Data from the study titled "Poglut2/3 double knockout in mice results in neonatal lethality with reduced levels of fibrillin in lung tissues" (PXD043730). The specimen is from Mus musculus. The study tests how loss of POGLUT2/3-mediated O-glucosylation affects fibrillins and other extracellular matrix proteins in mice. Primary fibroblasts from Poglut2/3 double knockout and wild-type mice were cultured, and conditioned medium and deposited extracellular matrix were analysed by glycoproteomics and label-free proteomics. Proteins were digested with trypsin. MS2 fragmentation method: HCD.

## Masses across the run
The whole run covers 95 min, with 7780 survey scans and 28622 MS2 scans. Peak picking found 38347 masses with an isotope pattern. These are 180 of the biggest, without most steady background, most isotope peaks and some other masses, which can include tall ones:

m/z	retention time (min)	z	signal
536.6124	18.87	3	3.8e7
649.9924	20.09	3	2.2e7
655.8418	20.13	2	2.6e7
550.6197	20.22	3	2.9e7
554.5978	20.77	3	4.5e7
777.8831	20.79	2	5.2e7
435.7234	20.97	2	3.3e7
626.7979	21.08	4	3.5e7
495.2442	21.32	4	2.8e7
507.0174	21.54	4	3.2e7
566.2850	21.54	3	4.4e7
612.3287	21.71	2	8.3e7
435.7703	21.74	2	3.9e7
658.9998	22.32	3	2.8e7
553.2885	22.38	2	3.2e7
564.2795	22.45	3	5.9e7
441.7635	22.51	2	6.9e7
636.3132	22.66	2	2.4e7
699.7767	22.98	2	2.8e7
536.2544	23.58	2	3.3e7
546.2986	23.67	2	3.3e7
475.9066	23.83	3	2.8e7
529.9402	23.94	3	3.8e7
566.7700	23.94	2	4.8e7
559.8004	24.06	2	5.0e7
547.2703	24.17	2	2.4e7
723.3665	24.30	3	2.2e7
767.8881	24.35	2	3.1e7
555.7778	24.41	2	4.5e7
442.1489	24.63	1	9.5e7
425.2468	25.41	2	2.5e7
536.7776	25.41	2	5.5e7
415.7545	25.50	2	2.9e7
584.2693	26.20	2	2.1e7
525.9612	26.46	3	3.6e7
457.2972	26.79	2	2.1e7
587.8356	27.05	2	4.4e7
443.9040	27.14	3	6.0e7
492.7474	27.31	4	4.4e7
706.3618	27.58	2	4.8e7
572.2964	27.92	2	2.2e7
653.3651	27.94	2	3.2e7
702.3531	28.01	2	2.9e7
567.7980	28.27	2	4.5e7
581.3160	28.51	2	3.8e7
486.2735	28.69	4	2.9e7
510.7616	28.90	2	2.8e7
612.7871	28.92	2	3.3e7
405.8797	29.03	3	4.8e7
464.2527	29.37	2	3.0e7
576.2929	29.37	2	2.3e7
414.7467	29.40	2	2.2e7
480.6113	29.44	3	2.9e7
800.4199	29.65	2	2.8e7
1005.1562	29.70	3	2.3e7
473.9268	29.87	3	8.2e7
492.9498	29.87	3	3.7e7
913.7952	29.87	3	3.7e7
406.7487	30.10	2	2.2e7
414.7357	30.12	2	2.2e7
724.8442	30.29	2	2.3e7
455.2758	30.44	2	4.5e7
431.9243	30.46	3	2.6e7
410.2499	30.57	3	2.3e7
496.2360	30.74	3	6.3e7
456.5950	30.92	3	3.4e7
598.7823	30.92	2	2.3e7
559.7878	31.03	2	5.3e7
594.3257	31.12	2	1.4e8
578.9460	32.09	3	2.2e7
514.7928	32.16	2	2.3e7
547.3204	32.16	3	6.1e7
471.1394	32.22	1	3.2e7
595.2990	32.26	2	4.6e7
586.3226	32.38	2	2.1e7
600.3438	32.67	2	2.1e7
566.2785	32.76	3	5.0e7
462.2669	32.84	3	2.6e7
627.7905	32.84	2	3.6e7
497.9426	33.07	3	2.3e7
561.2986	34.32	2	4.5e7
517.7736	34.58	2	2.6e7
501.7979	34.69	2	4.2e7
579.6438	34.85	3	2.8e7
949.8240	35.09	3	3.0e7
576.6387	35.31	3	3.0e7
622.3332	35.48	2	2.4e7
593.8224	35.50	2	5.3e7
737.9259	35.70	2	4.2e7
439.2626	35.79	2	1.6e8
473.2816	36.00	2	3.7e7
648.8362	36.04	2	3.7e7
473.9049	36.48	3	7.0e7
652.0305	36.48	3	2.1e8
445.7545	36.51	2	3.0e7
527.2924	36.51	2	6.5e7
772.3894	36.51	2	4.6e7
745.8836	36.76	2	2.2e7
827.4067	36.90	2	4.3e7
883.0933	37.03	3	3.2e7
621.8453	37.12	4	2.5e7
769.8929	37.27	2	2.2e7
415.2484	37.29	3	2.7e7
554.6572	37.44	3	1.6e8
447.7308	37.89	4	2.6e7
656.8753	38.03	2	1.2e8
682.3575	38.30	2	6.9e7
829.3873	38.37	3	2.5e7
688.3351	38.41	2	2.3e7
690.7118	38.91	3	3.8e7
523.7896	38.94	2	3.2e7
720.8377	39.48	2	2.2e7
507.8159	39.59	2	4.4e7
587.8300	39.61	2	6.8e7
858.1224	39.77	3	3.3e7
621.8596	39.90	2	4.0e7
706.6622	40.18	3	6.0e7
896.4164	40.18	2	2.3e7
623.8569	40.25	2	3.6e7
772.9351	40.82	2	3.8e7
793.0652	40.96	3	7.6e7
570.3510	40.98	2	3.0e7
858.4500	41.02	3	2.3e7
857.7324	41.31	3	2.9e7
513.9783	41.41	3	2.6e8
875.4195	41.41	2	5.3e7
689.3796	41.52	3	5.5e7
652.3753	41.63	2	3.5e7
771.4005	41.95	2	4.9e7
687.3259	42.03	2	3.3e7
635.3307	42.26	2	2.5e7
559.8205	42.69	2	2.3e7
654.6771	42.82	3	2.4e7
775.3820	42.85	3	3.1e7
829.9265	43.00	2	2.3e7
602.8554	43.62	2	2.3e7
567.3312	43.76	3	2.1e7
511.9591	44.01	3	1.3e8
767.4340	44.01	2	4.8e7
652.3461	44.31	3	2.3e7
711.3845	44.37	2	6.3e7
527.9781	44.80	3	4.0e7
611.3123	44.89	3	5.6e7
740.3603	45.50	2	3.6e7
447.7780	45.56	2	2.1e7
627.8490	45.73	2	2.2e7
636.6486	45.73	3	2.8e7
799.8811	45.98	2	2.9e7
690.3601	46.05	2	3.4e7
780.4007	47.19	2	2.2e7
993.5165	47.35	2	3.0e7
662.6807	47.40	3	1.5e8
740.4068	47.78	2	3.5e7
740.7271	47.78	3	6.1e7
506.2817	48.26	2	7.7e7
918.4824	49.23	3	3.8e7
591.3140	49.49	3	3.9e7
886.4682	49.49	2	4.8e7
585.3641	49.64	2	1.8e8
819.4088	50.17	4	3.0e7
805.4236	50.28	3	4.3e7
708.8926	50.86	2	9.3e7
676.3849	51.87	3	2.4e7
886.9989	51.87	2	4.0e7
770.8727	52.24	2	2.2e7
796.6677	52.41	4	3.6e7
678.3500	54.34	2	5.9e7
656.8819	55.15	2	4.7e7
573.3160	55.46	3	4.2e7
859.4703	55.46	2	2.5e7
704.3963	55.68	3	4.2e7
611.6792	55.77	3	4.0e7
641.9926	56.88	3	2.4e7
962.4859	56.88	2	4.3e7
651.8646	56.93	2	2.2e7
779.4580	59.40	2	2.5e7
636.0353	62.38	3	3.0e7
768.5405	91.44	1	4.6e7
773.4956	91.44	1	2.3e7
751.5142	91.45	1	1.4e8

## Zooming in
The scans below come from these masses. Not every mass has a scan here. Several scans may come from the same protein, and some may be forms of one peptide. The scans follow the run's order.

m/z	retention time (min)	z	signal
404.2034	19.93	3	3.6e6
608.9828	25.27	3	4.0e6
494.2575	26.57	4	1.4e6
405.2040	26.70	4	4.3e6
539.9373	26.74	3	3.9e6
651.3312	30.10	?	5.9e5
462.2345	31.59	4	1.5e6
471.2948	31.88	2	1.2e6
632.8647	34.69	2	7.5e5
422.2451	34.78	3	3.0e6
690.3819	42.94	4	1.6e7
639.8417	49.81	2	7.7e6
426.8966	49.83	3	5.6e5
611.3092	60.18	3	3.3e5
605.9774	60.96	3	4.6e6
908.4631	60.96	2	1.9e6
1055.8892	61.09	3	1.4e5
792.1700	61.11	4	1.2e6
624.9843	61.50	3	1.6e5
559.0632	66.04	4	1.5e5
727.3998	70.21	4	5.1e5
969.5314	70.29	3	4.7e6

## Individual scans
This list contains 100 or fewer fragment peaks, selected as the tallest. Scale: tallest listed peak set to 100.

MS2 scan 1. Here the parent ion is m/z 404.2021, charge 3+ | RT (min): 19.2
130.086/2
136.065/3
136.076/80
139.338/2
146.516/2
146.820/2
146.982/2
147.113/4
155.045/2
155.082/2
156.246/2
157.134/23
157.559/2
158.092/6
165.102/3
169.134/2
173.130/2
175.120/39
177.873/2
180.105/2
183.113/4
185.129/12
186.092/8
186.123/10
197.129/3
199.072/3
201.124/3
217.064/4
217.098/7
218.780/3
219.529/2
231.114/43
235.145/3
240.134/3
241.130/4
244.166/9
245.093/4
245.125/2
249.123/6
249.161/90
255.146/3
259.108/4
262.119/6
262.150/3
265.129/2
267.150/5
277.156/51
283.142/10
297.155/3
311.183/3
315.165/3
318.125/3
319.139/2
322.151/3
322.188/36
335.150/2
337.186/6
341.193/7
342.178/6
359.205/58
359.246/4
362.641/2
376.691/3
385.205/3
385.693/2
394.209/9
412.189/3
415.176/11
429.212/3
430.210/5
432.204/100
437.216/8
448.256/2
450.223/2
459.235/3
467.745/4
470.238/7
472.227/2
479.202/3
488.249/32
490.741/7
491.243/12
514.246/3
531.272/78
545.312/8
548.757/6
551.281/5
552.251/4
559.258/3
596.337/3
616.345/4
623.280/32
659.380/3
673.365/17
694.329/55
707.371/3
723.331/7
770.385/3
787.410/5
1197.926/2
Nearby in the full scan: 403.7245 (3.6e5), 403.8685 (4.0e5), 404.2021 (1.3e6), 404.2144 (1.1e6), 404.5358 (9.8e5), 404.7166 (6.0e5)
Peaks accounted for: 175.120 y1+ +R | 262.150 y2+ +S | 359.205 y3+ +P | 180.105 y3++ | 488.249 y4+ +E | 616.345 y5+ +K | 673.365 y6+ +G | 337.186 y6++ | 787.410 y7+ +N | 394.209 y7++ | 467.745 y8++ +F | 158.092 y1-NH3+ | 245.125 y2-NH3+ | 341.193 y3-H2O+ | 342.178 y3-NH3+ | 470.238 y4-H2O+ | 770.385 y7-NH3+ | 385.205 y7-H2O++ | 385.693 y7-NH3++ | 459.235 y8-NH3++ | 259.108 b2-H2O+ | 249.123 a2+ | 297.155 int. GKE-H2O | 315.165 int. GKE | 319.139 int. FNG | 429.212 int. NGKE
Possible identities:
1. EFFNGKEPSR (confident, 99%)
From: Endoplasmic reticulum chaperone BiP (Hspa5, P20029)

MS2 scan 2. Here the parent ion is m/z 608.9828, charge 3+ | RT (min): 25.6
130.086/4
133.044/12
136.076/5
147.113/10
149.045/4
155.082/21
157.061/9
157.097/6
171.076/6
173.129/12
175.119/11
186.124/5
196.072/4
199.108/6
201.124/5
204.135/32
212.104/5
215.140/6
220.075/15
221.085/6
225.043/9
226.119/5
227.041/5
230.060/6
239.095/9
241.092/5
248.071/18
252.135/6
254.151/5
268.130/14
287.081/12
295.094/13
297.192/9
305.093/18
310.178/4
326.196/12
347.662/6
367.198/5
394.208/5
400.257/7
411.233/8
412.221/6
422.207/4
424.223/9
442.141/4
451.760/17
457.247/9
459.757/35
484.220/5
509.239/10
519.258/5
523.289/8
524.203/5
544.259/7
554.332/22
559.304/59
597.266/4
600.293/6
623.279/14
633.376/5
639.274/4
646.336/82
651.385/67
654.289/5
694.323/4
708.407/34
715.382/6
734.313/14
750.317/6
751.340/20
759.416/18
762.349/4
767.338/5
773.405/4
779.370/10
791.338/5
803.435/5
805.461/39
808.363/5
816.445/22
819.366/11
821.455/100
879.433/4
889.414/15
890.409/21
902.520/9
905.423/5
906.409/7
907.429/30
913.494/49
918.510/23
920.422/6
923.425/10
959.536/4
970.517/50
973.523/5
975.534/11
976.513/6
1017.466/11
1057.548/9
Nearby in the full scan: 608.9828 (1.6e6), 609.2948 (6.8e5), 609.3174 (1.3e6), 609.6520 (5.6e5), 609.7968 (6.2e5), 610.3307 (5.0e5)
Peaks accounted for: -
Possible identities: unassigned
Part of the spectrum fits: C[+57.0215]SGPGLSPGMVR/2 at m/z 609.30, with 175.119 y1+ | 248.071 b2+ | 305.093 b3+ | 559.304 y5+ | 646.336 y6+ | 759.416 y7+ | 816.445 y8+ | 913.494 y9+ | 970.517 y10+ | 1057.548 y11+

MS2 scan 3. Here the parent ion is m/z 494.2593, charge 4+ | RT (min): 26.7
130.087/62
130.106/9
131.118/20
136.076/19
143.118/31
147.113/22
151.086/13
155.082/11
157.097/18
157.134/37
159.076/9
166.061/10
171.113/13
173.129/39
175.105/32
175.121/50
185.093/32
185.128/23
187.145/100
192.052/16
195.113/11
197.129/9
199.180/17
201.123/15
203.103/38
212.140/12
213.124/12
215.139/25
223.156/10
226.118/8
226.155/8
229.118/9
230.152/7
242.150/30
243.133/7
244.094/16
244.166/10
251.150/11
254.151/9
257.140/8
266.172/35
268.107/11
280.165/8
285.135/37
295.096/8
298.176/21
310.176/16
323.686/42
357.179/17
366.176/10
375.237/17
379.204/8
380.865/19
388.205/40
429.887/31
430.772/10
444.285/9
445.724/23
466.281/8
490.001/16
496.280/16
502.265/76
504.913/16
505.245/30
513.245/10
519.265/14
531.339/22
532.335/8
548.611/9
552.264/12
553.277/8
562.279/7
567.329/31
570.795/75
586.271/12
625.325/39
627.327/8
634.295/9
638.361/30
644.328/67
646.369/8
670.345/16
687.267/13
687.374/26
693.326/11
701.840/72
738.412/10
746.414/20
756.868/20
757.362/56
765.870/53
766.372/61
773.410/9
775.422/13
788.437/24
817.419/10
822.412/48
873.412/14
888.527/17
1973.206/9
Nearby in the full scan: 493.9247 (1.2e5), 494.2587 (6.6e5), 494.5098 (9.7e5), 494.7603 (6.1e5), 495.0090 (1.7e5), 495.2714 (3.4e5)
Peaks accounted for: 175.121 y1+ +R | 375.237 y3+ +TV | 531.339 y4+ +R | 266.172 y4++ | 646.369 y5+ +D | 323.686 y5++ | 388.205 y6++ +E | 445.724 y7++ +D | 502.265 y8++ +L | 570.795 y9++ +H | 380.865 y9+++ | 644.328 y10++ +F | 429.887 y10+++ | 701.840 y11++ +D | 765.870 y12++ +Q | 822.412 y13++ +L | 548.611 y13+++ | 230.152 b2+ +KT | 444.285 b4+ +TL | 687.374 b6+ +QD | 379.204 y6-H2O++ | 873.412 y7-NH3+ | 562.279 y9-NH3++ | 693.326 y11-NH3++ | 756.868 y12-H2O++ | 757.362 y12-NH3++ | 212.140 b2-H2O+ | 213.124 b2-NH3+ | 157.097 b3-H2O++ | 670.345 b6-NH3+ | 817.419 b7-NH3+ | 490.001 parent-NH3++++ | 173.129 int. TV-CO | 185.093 int. TT-H2O | 187.145 int. TL-CO | 197.129 int. TL-H2O | 201.123 int. TV | 203.103 int. TT | 215.139 int. TL | 223.156 int. HL-CO | 229.118 int. LD | 242.150 int. LQ | 244.094 int. QD | 251.150 int. HL | 257.140 int. FH-CO | 285.135 int. FH | 357.179 int. LQD | 366.176 int. HLD | 513.245 int. DFHL | 766.372 y12++ M+1
Possible identities:
1. KTTLQDFHLDEDRTVR (confident, 99%)
From: Pigment epithelium-derived factor (Serpinf1, P97298)

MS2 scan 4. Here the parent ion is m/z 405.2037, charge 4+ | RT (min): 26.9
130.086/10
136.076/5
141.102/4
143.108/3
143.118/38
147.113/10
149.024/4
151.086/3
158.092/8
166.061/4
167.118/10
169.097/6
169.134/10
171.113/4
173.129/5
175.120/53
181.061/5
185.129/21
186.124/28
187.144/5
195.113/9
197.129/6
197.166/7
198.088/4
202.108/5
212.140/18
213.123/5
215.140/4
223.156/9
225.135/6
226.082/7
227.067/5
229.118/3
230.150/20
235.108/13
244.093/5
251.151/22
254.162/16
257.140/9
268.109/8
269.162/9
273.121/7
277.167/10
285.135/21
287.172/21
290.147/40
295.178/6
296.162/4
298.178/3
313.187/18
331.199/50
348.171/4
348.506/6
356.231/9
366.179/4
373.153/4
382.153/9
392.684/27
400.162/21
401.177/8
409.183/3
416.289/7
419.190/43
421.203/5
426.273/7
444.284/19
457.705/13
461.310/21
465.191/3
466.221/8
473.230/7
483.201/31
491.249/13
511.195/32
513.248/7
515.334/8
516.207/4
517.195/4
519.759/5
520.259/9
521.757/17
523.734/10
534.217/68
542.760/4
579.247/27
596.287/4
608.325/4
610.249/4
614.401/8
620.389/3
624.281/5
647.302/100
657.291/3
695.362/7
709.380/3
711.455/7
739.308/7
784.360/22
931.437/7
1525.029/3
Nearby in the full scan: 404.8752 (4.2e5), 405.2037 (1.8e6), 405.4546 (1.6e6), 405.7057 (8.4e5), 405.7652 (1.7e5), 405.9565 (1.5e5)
Compared with scan 3, the neutral mass is about 356.22 Da lighter. The peaks in common include scan 3's b2+, b4+ and y1+. Shifted by that mass, divided by the ion's charge: that scan's y5+ to 290.147 (y2+ here), y9++ to 392.684 (y6++ here), y10++ to 466.221 (y7++ here), y11++ to 523.734 (y8++ here).
Peaks accounted for: 175.120 y1+ +R | 290.147 y2+ +D | 419.190 y3+ +E | 534.217 y4+ +D | 647.302 y5+ +L | 784.360 y6+ +H | 392.684 y6++ | 931.437 y7+ +F | 466.221 y7++ | 523.734 y8++ +D | 230.150 b2+ +KT | 331.199 b3+ +T | 444.284 b4+ +L | 158.092 y1-NH3+ | 273.121 y2-NH3+ | 401.177 y3-H2O+ | 516.207 y4-H2O+ | 517.195 y4-NH3+ | 457.705 y7-NH3++ | 579.247 y9-NH3++ | 212.140 b2-H2O+ | 213.123 b2-NH3+ | 313.187 b3-H2O+ | 426.273 b4-H2O+ | 416.289 a4+ | 187.144 int. TL-CO | 197.129 int. TL-H2O | 215.140 int. TL | 223.156 int. HL-CO | 229.118 int. LD | 244.093 int. QD | 251.151 int. HL | 257.140 int. FH-CO | 285.135 int. FH | 366.179 int. HLD | 400.162 int. DFH | 513.248 int. DFHL
Possible identities:
1. KTTLQDFHLDEDR (confident, 99%)
From: Pigment epithelium-derived factor (Serpinf1, P97298)

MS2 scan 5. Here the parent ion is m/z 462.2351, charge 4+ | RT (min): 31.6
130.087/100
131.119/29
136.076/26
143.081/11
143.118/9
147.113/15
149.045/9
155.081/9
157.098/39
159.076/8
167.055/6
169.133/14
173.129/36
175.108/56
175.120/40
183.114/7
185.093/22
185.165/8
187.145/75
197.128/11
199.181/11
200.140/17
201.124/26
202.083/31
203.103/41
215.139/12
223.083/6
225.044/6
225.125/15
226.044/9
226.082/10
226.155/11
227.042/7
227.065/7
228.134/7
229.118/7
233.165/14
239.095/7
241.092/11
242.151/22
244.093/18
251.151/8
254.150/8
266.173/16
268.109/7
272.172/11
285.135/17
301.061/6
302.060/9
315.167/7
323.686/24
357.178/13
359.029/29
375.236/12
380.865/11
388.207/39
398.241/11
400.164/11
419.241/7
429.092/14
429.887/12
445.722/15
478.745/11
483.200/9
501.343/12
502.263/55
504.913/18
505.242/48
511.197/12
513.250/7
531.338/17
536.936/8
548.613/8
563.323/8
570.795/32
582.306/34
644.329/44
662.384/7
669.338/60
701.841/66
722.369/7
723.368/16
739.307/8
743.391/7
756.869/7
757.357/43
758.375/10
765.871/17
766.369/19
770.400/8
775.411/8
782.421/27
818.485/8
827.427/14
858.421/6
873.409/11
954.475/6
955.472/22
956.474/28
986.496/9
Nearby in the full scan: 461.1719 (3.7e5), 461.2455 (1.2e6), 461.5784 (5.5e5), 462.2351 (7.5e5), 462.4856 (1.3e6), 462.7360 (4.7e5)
Relative to scan 3, this peptide measures about 128.10 Da lighter. Recurring here: scan 3's y8++, y9++, y9+++, y10++, y10+++, y11++, y12++ and y13+++.
Peaks accounted for: 175.120 y1+ +R | 375.236 y3+ +TV | 531.338 y4+ +R | 266.173 y4++ | 323.686 y5++ +D | 775.411 y6+ +E | 388.207 y6++ | 445.722 y7++ +D | 502.263 y8++ +L | 570.795 y9++ +H | 380.865 y9+++ | 644.329 y10++ +F | 429.887 y10+++ | 701.841 y11++ +D | 765.871 y12++ +Q | 548.613 y13+++ +L | 203.103 b2+ +TT | 478.745 b8++ | 758.375 y6-NH3+ | 873.409 y7-NH3+ | 986.496 y8-NH3+ | 756.869 y12-H2O++ | 757.357 y12-NH3++ | 185.093 b2-H2O+ | 175.108 a2+ | 357.178 int. LQD | 400.164 int. DFH | 513.250 int. DFHL | 766.369 y12++ M+1
Possible identities:
1. TTLQDFHLDEDRTVR (confident, 99%)
From: Pigment epithelium-derived factor (Serpinf1, P97298)
Probably co-isolated: AALSYFPR/2 at m/z 462.75, with 143.081 b2+ | 272.172 y2+ | 419.241 y3+ | 582.306 y4+ | 669.338 y5+ | 782.421 y6+

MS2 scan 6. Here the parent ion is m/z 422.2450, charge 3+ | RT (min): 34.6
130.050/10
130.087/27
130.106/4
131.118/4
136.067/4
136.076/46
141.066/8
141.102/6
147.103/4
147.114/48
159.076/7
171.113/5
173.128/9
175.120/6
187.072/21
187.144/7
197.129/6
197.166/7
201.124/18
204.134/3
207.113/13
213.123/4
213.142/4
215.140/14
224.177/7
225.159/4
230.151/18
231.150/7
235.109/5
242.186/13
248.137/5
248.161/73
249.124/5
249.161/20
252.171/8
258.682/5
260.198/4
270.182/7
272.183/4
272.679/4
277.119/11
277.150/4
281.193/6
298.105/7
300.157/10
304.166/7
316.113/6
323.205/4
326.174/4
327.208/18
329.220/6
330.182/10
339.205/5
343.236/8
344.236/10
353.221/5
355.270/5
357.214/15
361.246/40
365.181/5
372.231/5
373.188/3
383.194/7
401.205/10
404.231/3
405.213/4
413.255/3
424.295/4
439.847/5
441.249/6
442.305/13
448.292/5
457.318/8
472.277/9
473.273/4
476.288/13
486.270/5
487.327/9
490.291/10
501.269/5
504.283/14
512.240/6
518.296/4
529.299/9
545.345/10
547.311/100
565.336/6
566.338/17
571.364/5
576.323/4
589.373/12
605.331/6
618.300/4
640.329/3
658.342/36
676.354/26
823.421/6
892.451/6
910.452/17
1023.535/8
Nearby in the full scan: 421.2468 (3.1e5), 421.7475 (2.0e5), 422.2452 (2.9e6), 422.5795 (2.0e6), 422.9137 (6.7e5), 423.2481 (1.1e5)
Peaks accounted for: 147.114 y1+ +K | 248.161 y2+ +T | 361.246 y3+ +L | 490.291 y4+ +E | 547.311 y5+ +G | 676.354 y6+ +E | 823.421 y7+ +F | 910.452 y8+ +S | 1023.535 y9+ +L | 576.323 y10++ +K | 242.186 b2+ +LK | 355.270 b3+ +L | 442.305 b4+ +S | 589.373 b5+ +F | 130.087 y1-NH3+ | 230.151 y2-H2O+ | 343.236 y3-H2O+ | 472.277 y4-H2O+ | 529.299 y5-H2O+ | 658.342 y6-H2O+ | 892.451 y8-H2O+ | 224.177 b2-H2O+ | 225.159 b2-NH3+ | 424.295 b4-H2O+ | 213.142 b4-NH3++ | 571.364 b5-H2O+ | 159.076 int. EG-CO | 173.128 int. LS-CO | 187.072 int. EG | 187.144 int. LT-CO | 197.129 int. LT-H2O | 201.124 int. LS | 207.113 int. SF-CO | 215.140 int. LT | 235.109 int. SF | 249.124 int. FE-CO | 277.119 int. FE | 298.105 int. EGE-H2O | 300.157 int. GEL | 316.113 int. EGE | 329.220 int. KLS | 401.205 int. GELT | 476.288 int. KLSF
Possible identities:
1. LKLSFEGELTK (confident, 99%)
From: Pigment epithelium-derived factor (Serpinf1, P97298)

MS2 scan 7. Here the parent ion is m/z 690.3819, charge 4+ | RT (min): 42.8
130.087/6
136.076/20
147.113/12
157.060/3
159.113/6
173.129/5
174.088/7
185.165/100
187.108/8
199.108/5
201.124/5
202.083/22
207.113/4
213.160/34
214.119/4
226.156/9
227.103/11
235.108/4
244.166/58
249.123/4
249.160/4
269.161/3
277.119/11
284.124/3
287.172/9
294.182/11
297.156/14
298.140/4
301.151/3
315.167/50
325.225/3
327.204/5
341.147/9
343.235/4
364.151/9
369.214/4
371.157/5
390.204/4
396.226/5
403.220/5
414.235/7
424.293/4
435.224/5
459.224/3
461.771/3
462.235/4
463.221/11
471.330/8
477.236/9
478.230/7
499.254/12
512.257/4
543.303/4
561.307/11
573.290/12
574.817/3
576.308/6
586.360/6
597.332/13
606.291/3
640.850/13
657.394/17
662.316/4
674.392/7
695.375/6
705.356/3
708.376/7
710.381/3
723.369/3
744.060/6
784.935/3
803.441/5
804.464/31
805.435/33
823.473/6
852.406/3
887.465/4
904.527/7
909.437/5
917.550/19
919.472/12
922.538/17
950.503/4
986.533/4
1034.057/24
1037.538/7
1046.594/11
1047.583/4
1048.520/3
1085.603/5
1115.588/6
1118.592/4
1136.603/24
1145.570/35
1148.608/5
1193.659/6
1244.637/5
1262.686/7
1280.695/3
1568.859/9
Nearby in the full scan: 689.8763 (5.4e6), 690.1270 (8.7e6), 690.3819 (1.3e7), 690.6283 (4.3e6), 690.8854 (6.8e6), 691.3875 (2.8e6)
Peaks accounted for: -
Possible identities: no peptide assigned
Part of the spectrum fits: LVNSLYPEGSKPVKVPENPPSMVFK/4 at m/z 689.88, with 147.113 y1+ | 213.160 b2+ | 294.182 y2+ | 327.204 b3+ | 414.235 b4+ | 708.376 y6+ | 919.472 y8+ | 1048.520 y9+ | 1145.570 y10+ | 1244.637 y11+ | 1568.859 y14+

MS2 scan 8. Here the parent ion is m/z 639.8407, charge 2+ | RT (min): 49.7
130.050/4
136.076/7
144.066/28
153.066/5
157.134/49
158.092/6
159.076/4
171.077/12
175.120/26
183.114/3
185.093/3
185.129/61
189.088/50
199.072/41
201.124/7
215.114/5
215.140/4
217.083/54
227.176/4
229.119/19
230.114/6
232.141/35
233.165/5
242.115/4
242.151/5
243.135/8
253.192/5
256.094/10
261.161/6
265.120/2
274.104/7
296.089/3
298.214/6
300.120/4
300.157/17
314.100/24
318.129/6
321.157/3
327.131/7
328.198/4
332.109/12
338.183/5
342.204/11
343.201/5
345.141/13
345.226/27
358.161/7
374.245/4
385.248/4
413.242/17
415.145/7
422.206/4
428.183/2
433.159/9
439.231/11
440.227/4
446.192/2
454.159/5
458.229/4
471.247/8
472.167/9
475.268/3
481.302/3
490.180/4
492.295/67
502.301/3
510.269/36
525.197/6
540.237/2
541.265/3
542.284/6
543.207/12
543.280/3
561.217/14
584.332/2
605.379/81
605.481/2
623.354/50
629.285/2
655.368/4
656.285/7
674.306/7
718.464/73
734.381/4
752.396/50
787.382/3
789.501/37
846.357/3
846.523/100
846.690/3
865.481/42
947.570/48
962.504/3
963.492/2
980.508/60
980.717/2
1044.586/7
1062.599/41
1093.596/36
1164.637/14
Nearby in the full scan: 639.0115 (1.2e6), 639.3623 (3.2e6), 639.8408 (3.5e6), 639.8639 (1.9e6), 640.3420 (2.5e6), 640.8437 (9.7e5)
Peaks accounted for: 175.120 y1+ +R | 232.141 y2+ +G | 345.226 y3+ +I | 492.295 y4+ +F | 605.379 y5+ +L | 718.464 y6+ +L | 789.501 y7+ +A | 846.523 y8+ +G | 947.570 y9+ +T | 1062.599 y10+ +D | 217.083 b2+ +DT | 332.109 b3+ +D | 433.159 b4+ +T | 490.180 b5+ +G | 561.217 b6+ +A | 674.306 b7+ +L | 787.382 b8+ +L | 158.092 y1-NH3+ | 215.114 y2-NH3+ | 328.198 y3-NH3+ | 475.268 y4-NH3+ | 1044.586 y10-H2O+ | 199.072 b2-H2O+ | 314.100 b3-H2O+ | 415.145 b4-H2O+ | 472.167 b5-H2O+ | 543.207 b6-H2O+ | 656.285 b7-H2O+ | 189.088 a2+ | 159.076 int. TG | 227.176 int. LL | 230.114 int. TGA | 233.165 int. LF-CO | 242.151 int. GAL | 256.094 int. DTG-H2O | 261.161 int. LF | 274.104 int. DTG | 300.120 int. TDT-H2O | 318.129 int. TDT | 343.201 int. TGAL | 345.141 int. DTGA | 374.245 int. LLF
Possible identities:
1. DTDTGALLFIGR (confident, 99%)
From: Pigment epithelium-derived factor (Serpinf1, P97298)
Probably co-isolated: LALDIEIATYR/2 at m/z 639.36, with 185.129 b2+ | 298.214 b3+ | 338.183 y2+ | 413.242 b4+ | 439.231 y3+ | 510.269 y4+ | 623.354 y5+ | 655.368 b6+ | 752.396 y6+ | 865.481 y7+ | 980.508 y8+ | 1093.596 y9+ | 1164.637 y10+

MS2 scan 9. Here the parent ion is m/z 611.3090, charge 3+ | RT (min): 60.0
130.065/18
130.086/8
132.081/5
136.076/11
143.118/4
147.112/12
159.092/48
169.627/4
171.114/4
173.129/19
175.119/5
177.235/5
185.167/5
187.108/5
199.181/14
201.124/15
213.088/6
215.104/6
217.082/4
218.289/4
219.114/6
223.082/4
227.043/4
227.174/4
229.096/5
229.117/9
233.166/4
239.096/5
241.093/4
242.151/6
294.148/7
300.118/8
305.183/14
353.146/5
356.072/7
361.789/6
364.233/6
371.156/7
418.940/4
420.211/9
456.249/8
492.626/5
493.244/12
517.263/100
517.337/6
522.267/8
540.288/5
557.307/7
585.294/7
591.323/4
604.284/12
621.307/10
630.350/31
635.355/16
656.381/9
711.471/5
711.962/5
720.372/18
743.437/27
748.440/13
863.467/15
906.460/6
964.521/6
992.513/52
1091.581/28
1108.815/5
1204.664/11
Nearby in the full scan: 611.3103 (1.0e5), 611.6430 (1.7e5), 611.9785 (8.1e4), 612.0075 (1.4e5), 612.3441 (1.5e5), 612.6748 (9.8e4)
Peaks accounted for: 147.112 y1+ +K | 294.148 y2+ +M[+15.9949] | 493.244 y4+ +AQ | 621.307 y5+ +Q | 720.372 y6+ +V | 906.460 y7+ +W | 215.104 b2+ +VD | 456.249 b4+ +LQ | 585.294 b5+ +E | 130.086 y1-NH3+ | 557.307 y5-CH4SO+ | 604.284 y5-NH3+ | 656.381 y6-CH4SO+ | 187.108 a2+ | 159.092 imm(W)
Possible identities:
1. VDLQEINNWVQAQM[+15.9949]K (confident, 99%)
From: Pigment epithelium-derived factor (Serpinf1, P97298)

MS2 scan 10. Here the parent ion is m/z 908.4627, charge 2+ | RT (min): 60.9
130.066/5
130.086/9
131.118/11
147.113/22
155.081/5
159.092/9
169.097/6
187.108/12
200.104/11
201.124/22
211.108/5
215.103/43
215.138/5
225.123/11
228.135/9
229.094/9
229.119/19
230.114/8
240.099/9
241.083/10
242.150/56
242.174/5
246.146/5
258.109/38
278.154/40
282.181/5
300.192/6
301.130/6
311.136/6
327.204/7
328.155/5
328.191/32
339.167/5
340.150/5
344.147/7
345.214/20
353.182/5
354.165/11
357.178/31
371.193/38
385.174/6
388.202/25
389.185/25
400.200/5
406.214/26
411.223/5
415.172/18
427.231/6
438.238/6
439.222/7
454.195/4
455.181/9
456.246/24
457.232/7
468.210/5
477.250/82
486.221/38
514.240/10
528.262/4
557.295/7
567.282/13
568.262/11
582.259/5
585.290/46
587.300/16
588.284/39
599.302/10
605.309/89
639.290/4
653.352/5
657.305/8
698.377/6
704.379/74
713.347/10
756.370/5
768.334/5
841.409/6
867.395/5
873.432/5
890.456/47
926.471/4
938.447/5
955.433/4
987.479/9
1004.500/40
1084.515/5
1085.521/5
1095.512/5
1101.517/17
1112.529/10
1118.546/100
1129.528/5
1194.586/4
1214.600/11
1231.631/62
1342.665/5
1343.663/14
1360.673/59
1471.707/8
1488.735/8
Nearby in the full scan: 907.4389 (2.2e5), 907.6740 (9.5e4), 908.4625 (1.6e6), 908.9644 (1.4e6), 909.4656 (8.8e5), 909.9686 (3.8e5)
Against scan 9, this peptide measures about 15.99 Da lighter. Shared peaks include scan 9's b2+, b4+, b5+ and y1+. Shifted by that mass: scan 9's y2+ to 278.154, y4+ to 477.250, y5+ to 605.309, y6+ to 704.379, y7+ to 890.456.
Peaks accounted for: 147.113 y1+ +K | 278.154 y2+ +M | 406.214 y3+ +Q | 477.250 y4+ +A | 605.309 y5+ +Q | 704.379 y6+ +V | 890.456 y7+ +W | 1004.500 y8+ +N | 1118.546 y9+ +N | 1231.631 y10+ +I | 1360.673 y11+ +E | 1488.735 y12+ +Q | 215.103 b2+ +VD | 328.191 b3+ +L | 456.246 b4+ +Q | 585.290 b5+ +E | 698.377 b6+ +I | 130.086 y1-NH3+ | 388.202 y3-H2O+ | 389.185 y3-NH3+ | 588.284 y5-NH3+ | 873.432 y7-NH3+ | 987.479 y8-NH3+ | 1101.517 y9-NH3+ | 1214.600 y10-NH3+ | 1342.665 y11-H2O+ | 1471.707 y12-NH3+ | 438.238 b4-H2O+ | 439.222 b4-NH3+ | 567.282 b5-H2O+ | 568.262 b5-NH3+ | 1095.512 b9-NH3+ | 1194.586 b10-NH3+ | 187.108 a2+ | 300.192 a3+ | 557.295 a5+ | 200.104 int. QA | 201.124 int. DL-CO | 228.135 int. IN | 229.094 int. NN | 229.119 int. DL | 230.114 int. QE-CO | 240.099 int. QE-H2O | 242.150 int. LQ | 258.109 int. QE | 301.130 int. NW | 353.182 int. LQE-H2O | 357.178 int. DLQ | 371.193 int. LQE | 400.200 int. NWV | 415.172 int. NNW | 427.231 int. VQAQ | 486.221 int. DLQE | 514.240 int. NNWV | 528.262 int. INNW | 159.092 imm(W)
Possible identities:
1. VDLQEINNWVQAQMK (confident, 99%)
From: Pigment epithelium-derived factor (Serpinf1, P97298)

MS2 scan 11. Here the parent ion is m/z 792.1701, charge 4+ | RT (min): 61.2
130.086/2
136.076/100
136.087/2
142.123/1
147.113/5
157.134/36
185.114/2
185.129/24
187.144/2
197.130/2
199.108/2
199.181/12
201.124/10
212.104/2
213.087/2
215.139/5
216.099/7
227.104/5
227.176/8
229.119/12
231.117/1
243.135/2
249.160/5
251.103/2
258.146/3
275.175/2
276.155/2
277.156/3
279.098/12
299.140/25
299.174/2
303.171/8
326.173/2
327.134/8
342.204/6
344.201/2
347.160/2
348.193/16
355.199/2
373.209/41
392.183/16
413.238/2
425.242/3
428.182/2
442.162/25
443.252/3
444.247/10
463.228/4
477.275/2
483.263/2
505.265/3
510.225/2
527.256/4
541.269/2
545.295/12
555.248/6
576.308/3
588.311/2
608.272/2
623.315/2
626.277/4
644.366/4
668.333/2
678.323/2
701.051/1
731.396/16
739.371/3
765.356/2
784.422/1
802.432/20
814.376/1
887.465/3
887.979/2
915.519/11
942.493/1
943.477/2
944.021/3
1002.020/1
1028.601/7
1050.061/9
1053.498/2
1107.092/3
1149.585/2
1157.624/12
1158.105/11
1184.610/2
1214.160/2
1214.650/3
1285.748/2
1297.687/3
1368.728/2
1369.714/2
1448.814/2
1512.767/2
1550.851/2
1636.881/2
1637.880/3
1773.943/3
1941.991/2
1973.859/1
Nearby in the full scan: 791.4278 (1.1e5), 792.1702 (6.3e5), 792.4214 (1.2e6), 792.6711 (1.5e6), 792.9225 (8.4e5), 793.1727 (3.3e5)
Peaks accounted for: 147.113 y1+ +K | 276.155 y2+ +E | 373.209 y3+ +P | 444.247 y4+ +A | 545.295 y5+ +T | 644.366 y6+ +V | 731.396 y7+ +S | 802.432 y8+ +A | 915.519 y9+ +L | 1028.601 y10+ +L | 1285.748 y12+ +KE | 1448.814 y13+ +Y | 1636.881 y15+ +ST | 1773.943 y16+ +H | 887.465 y16++ | 944.021 y17++ +I | 1050.061 y19++ +PD | 1107.092 y20++ +N | 1214.160 y22++ +IT | 185.129 b2+ +AL | 348.193 b3+ +Y | 626.277 b5+ +YD | 739.371 b6+ +L | 130.086 y1-NH3+ | 258.146 y2-H2O+ | 355.199 y3-H2O+ | 784.422 y8-H2O+ | 608.272 b5-H2O+ | 157.134 a2+ | 187.144 int. IT-CO | 197.130 int. IT-H2O | 199.108 int. PE-CO | 199.181 int. LI-CO | 201.124 int. VT | 212.104 int. NP | 213.087 int. PD | 215.139 int. IT | 216.099 int. TN | 227.104 int. PE | 227.176 int. LI | 229.119 int. DL | 243.135 int. EL | 249.160 int. LY-CO | 251.103 int. YD-CO | 277.156 int. LY | 279.098 int. YD | 299.140 int. YY-CO | 326.173 int. PDI | 327.134 int. YY | 342.204 int. DLI | 392.183 int. YDL | 428.182 int. TNPD | 442.162 int. YYD | 443.252 int. DLIT | 463.228 int. PDIH | 505.265 int. YDLI | 555.248 int. LYYD | 136.076 imm(Y) | 1637.880 y15+ M+1
Possible identities:
1. ALYYDLITNPDIHSTYKELLASVTAPEK (confident, 99%)
From: Pigment epithelium-derived factor (Serpinf1, P97298)

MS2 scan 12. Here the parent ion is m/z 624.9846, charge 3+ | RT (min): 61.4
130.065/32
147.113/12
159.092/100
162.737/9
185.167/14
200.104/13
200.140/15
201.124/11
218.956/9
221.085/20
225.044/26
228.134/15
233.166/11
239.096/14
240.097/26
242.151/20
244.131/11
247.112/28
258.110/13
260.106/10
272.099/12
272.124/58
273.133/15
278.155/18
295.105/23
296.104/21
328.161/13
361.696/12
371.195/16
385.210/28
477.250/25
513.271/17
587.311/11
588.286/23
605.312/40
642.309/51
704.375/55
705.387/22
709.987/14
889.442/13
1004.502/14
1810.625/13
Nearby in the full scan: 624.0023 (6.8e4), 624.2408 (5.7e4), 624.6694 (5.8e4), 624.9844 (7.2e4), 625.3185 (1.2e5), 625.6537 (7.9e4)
Compared with scan 10, the neutral mass is about 57.02 Da heavier. Recurring here: scan 10's y1+, y2+, y4+, y5+, y6+ and y8+. Shifted by that mass: that scan's b2+ to 272.124, b3+ to 385.210, b4+ to 513.271, b5+ to 642.309.
Peaks accounted for: 147.113 y1+ +K | 278.155 y2+ +M | 477.250 y4+ +AQ | 605.312 y5+ +Q | 704.375 y6+ +V | 1004.502 y8+ +NW | 272.124 b2+ +[+57.0215]-VD | 385.210 b3+ +L | 513.271 b4+ +Q | 642.309 b5+ +E | 588.286 y5-NH3+ | 244.131 a2+ | 200.104 int. QA | 200.140 int. IN-CO | 228.134 int. IN | 240.097 int. QE-H2O | 242.151 int. LQ | 258.110 int. QE | 260.106 int. QM | 328.161 int. QAQ | 371.195 int. LQE | 159.092 imm(W)
Possible identities:
1. [+57.0215]-VDLQEINNWVQAQMK (likely, 75%)
From: Pigment epithelium-derived factor (Serpinf1, P97298), if the peptide is right

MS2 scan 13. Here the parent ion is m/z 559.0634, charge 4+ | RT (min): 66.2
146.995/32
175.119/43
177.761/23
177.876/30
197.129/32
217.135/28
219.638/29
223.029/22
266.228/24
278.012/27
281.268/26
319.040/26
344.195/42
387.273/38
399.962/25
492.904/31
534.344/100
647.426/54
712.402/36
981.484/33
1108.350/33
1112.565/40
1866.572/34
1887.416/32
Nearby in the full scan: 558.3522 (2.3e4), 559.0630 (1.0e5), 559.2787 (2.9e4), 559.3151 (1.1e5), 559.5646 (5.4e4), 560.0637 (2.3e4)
Peaks accounted for: 175.119 y1+ +R | 387.273 y3+ +VL | 534.344 y4+ +F | 647.426 y5+ +L | 197.129 b2-H2O+ | 344.195 b3-H2O+
Possible identities:
1. LTFPLDYHLNQPFLFVLR (possible, 45%)
2. LTFPLDYHLNQPFIFVLR (unlikely, 15%)
From: Pigment epithelium-derived factor (Serpinf1, P97298), if the peptide is right

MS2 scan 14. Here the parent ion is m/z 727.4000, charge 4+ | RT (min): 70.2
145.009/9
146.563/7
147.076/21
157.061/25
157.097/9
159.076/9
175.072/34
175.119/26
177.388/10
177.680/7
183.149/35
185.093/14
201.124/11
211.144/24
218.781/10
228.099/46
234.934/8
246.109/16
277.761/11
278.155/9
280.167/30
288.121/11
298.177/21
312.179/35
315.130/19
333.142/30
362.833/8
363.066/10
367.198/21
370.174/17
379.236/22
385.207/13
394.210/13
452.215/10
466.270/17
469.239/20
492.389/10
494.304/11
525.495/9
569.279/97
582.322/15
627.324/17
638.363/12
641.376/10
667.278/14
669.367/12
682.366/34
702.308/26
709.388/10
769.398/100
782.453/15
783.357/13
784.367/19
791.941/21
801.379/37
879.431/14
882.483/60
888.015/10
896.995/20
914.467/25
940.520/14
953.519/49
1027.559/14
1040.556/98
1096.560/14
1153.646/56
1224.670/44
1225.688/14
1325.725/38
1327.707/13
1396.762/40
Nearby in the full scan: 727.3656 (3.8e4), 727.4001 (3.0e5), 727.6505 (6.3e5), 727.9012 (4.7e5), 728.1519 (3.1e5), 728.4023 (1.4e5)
Peaks accounted for: 175.119 y1+ +R | 312.179 y2+ +H | 569.279 y5+ +GAE | 682.366 y6+ +L | 769.398 y7+ +S | 385.207 y7++ | 882.483 y8+ +L | 953.519 y9+ +A | 1040.556 y10+ +S | 1153.646 y11+ +L | 1224.670 y12+ +A | 1325.725 y13+ +T | 1396.762 y14+ +A | 791.941 y16++ +SV | 896.995 y18++ +PL | 940.520 y19++ +S | 175.072 b2+ +SS | 246.109 b3+ +A | 333.142 b4+ +S | 702.308 b8+ | 801.379 b9+ +V | 914.467 b10+ +L | 1027.559 b11+ +L | 157.061 b2-H2O+ | 228.099 b3-H2O+ | 315.130 b4-H2O+ | 783.357 b9-H2O+ | 1096.560 b12-H2O+ | 147.076 a2+ | 157.097 int. SP-CO | 159.076 int. SA | 183.149 int. PL-CO | 185.093 int. SP | 201.124 int. LS | 211.144 int. PL | 280.167 int. LSP-H2O | 298.177 int. LSP | 370.174 int. PTGN | 469.239 int. PTGNV
Possible identities:
1. SSASPTGNVLLSPLSVATALSALSLGAEHR (confident, 99%)
From: Pigment epithelium-derived factor (Serpinf1, P97298)

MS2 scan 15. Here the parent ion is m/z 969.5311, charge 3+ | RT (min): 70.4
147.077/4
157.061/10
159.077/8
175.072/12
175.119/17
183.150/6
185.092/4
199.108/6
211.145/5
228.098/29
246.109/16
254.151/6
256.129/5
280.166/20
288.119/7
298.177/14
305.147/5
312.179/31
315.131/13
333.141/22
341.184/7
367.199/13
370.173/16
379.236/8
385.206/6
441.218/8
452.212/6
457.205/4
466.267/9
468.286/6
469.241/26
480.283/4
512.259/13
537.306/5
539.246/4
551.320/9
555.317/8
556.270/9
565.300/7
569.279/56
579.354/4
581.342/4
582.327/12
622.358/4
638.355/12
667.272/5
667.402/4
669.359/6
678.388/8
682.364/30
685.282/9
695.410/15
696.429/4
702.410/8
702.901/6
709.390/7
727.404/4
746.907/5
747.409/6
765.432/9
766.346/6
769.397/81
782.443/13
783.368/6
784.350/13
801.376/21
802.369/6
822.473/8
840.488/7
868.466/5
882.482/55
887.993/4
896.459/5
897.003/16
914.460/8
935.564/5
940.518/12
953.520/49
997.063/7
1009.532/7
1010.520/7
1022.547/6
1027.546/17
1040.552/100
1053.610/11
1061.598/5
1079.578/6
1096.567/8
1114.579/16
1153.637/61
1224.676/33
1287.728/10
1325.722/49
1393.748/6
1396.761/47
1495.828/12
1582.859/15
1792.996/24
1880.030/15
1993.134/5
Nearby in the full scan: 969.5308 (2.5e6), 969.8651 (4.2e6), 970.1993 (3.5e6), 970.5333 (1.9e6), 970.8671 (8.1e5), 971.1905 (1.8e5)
Same neutral mass as scan 14, at another charge and at about the same time. Shared peaks include that scan's y9+, y10+, y11+, y12+, y13+, y14+, y18++ and y19++.
Peaks accounted for: 175.119 y1+ +R | 312.179 y2+ +H | 441.218 y3+ +E | 512.259 y4+ +A | 569.279 y5+ +G | 682.364 y6+ +L | 769.397 y7+ +S | 385.206 y7++ | 882.482 y8+ +L | 953.520 y9+ +A | 1040.552 y10+ +S | 1153.637 y11+ +L | 1224.676 y12+ +A | 1325.722 y13+ +T | 1396.761 y14+ +A | 1495.828 y15+ +V | 1582.859 y16+ +S | 1792.996 y18+ +PL | 897.003 y18++ | 1880.030 y19+ +S | 940.518 y19++ | 997.063 y20++ +L | 1053.610 y21++ +L | 1287.728 y26++ | 175.072 b2+ +SS | 246.109 b3+ +A | 333.141 b4+ +S | 801.376 b9+ | 914.460 b10+ +L | 1027.546 b11+ +L | 1114.579 b12+ +S | 1022.547 y10-H2O+ | 887.993 y18-H2O++ | 157.061 b2-H2O+ | 228.098 b3-H2O+ | 315.131 b4-H2O+ | 685.282 b8-NH3+ | 783.368 b9-H2O+ | 784.350 b9-NH3+ | 896.459 b10-H2O+ | 1009.532 b11-H2O+ | 1010.520 b11-NH3+ | 1096.567 b12-H2O+ | 1393.748 b15-H2O+ | 147.077 a2+ | 305.147 a4+ | 159.077 int. SA | 183.150 int. PL-CO | 185.092 int. SP | 199.108 int. PT | 211.145 int. PL | 256.129 int. ASP | 280.166 int. LSP-H2O | 298.177 int. LSP | 370.173 int. PTGN | 468.286 int. PLSVA | 469.241 int. PTGNV | 582.327 int. PTGNVL
Possible identities:
1. SSASPTGNVLLSPLSVATALSALSLGAEHR (confident, 99%)
From: Pigment epithelium-derived factor (Serpinf1, P97298)

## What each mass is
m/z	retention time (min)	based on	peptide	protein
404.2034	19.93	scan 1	EFFNGKEPSR	Hspa5
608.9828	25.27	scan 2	unlabelled	-
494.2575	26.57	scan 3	KTTLQDFHLDEDRTVR	Serpinf1
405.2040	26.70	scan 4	KTTLQDFHLDEDR	Serpinf1
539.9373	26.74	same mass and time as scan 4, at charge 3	KTTLQDFHLDEDR	Serpinf1
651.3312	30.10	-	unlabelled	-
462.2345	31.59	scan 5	TTLQDFHLDEDRTVR	Serpinf1
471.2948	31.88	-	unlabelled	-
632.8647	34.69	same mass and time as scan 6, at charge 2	LKLSFEGELTK	Serpinf1
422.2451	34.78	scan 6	LKLSFEGELTK	Serpinf1
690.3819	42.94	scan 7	unlabelled	-
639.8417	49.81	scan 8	DTDTGALLFIGR	Serpinf1
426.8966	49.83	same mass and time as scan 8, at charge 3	DTDTGALLFIGR	Serpinf1
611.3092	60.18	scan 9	VDLQEINNWVQAQM[+15.9949]K	Serpinf1
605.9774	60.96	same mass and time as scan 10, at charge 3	VDLQEINNWVQAQMK	Serpinf1
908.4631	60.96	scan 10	VDLQEINNWVQAQMK	Serpinf1
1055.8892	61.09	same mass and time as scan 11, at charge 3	ALYYDLITNPDIHSTYKELLASVTAPEK	Serpinf1
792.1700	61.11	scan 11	ALYYDLITNPDIHSTYKELLASVTAPEK	Serpinf1
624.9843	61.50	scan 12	[+57.0215]-VDLQEINNWVQAQMK (uncertain)	Serpinf1, if the peptide is right
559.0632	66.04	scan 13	LTFPLDYHLNQPFLFVLR (only a guess)	Serpinf1, if the peptide is right
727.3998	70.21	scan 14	SSASPTGNVLLSPLSVATALSALSLGAEHR	Serpinf1
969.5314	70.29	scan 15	SSASPTGNVLLSPLSVATALSALSLGAEHR	Serpinf1

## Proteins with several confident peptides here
- Scans 3, 4, 5, 6, 8, 9, 10, 11, 14 and 15: 8 peptides of Pigment epithelium-derived factor (Serpinf1, P97298). These scans cover residues 69-98, 106-133, 174-188, 224-239, 316-326 and 399-410 of its 417 residues. Scans 12 and 13 may belong here too.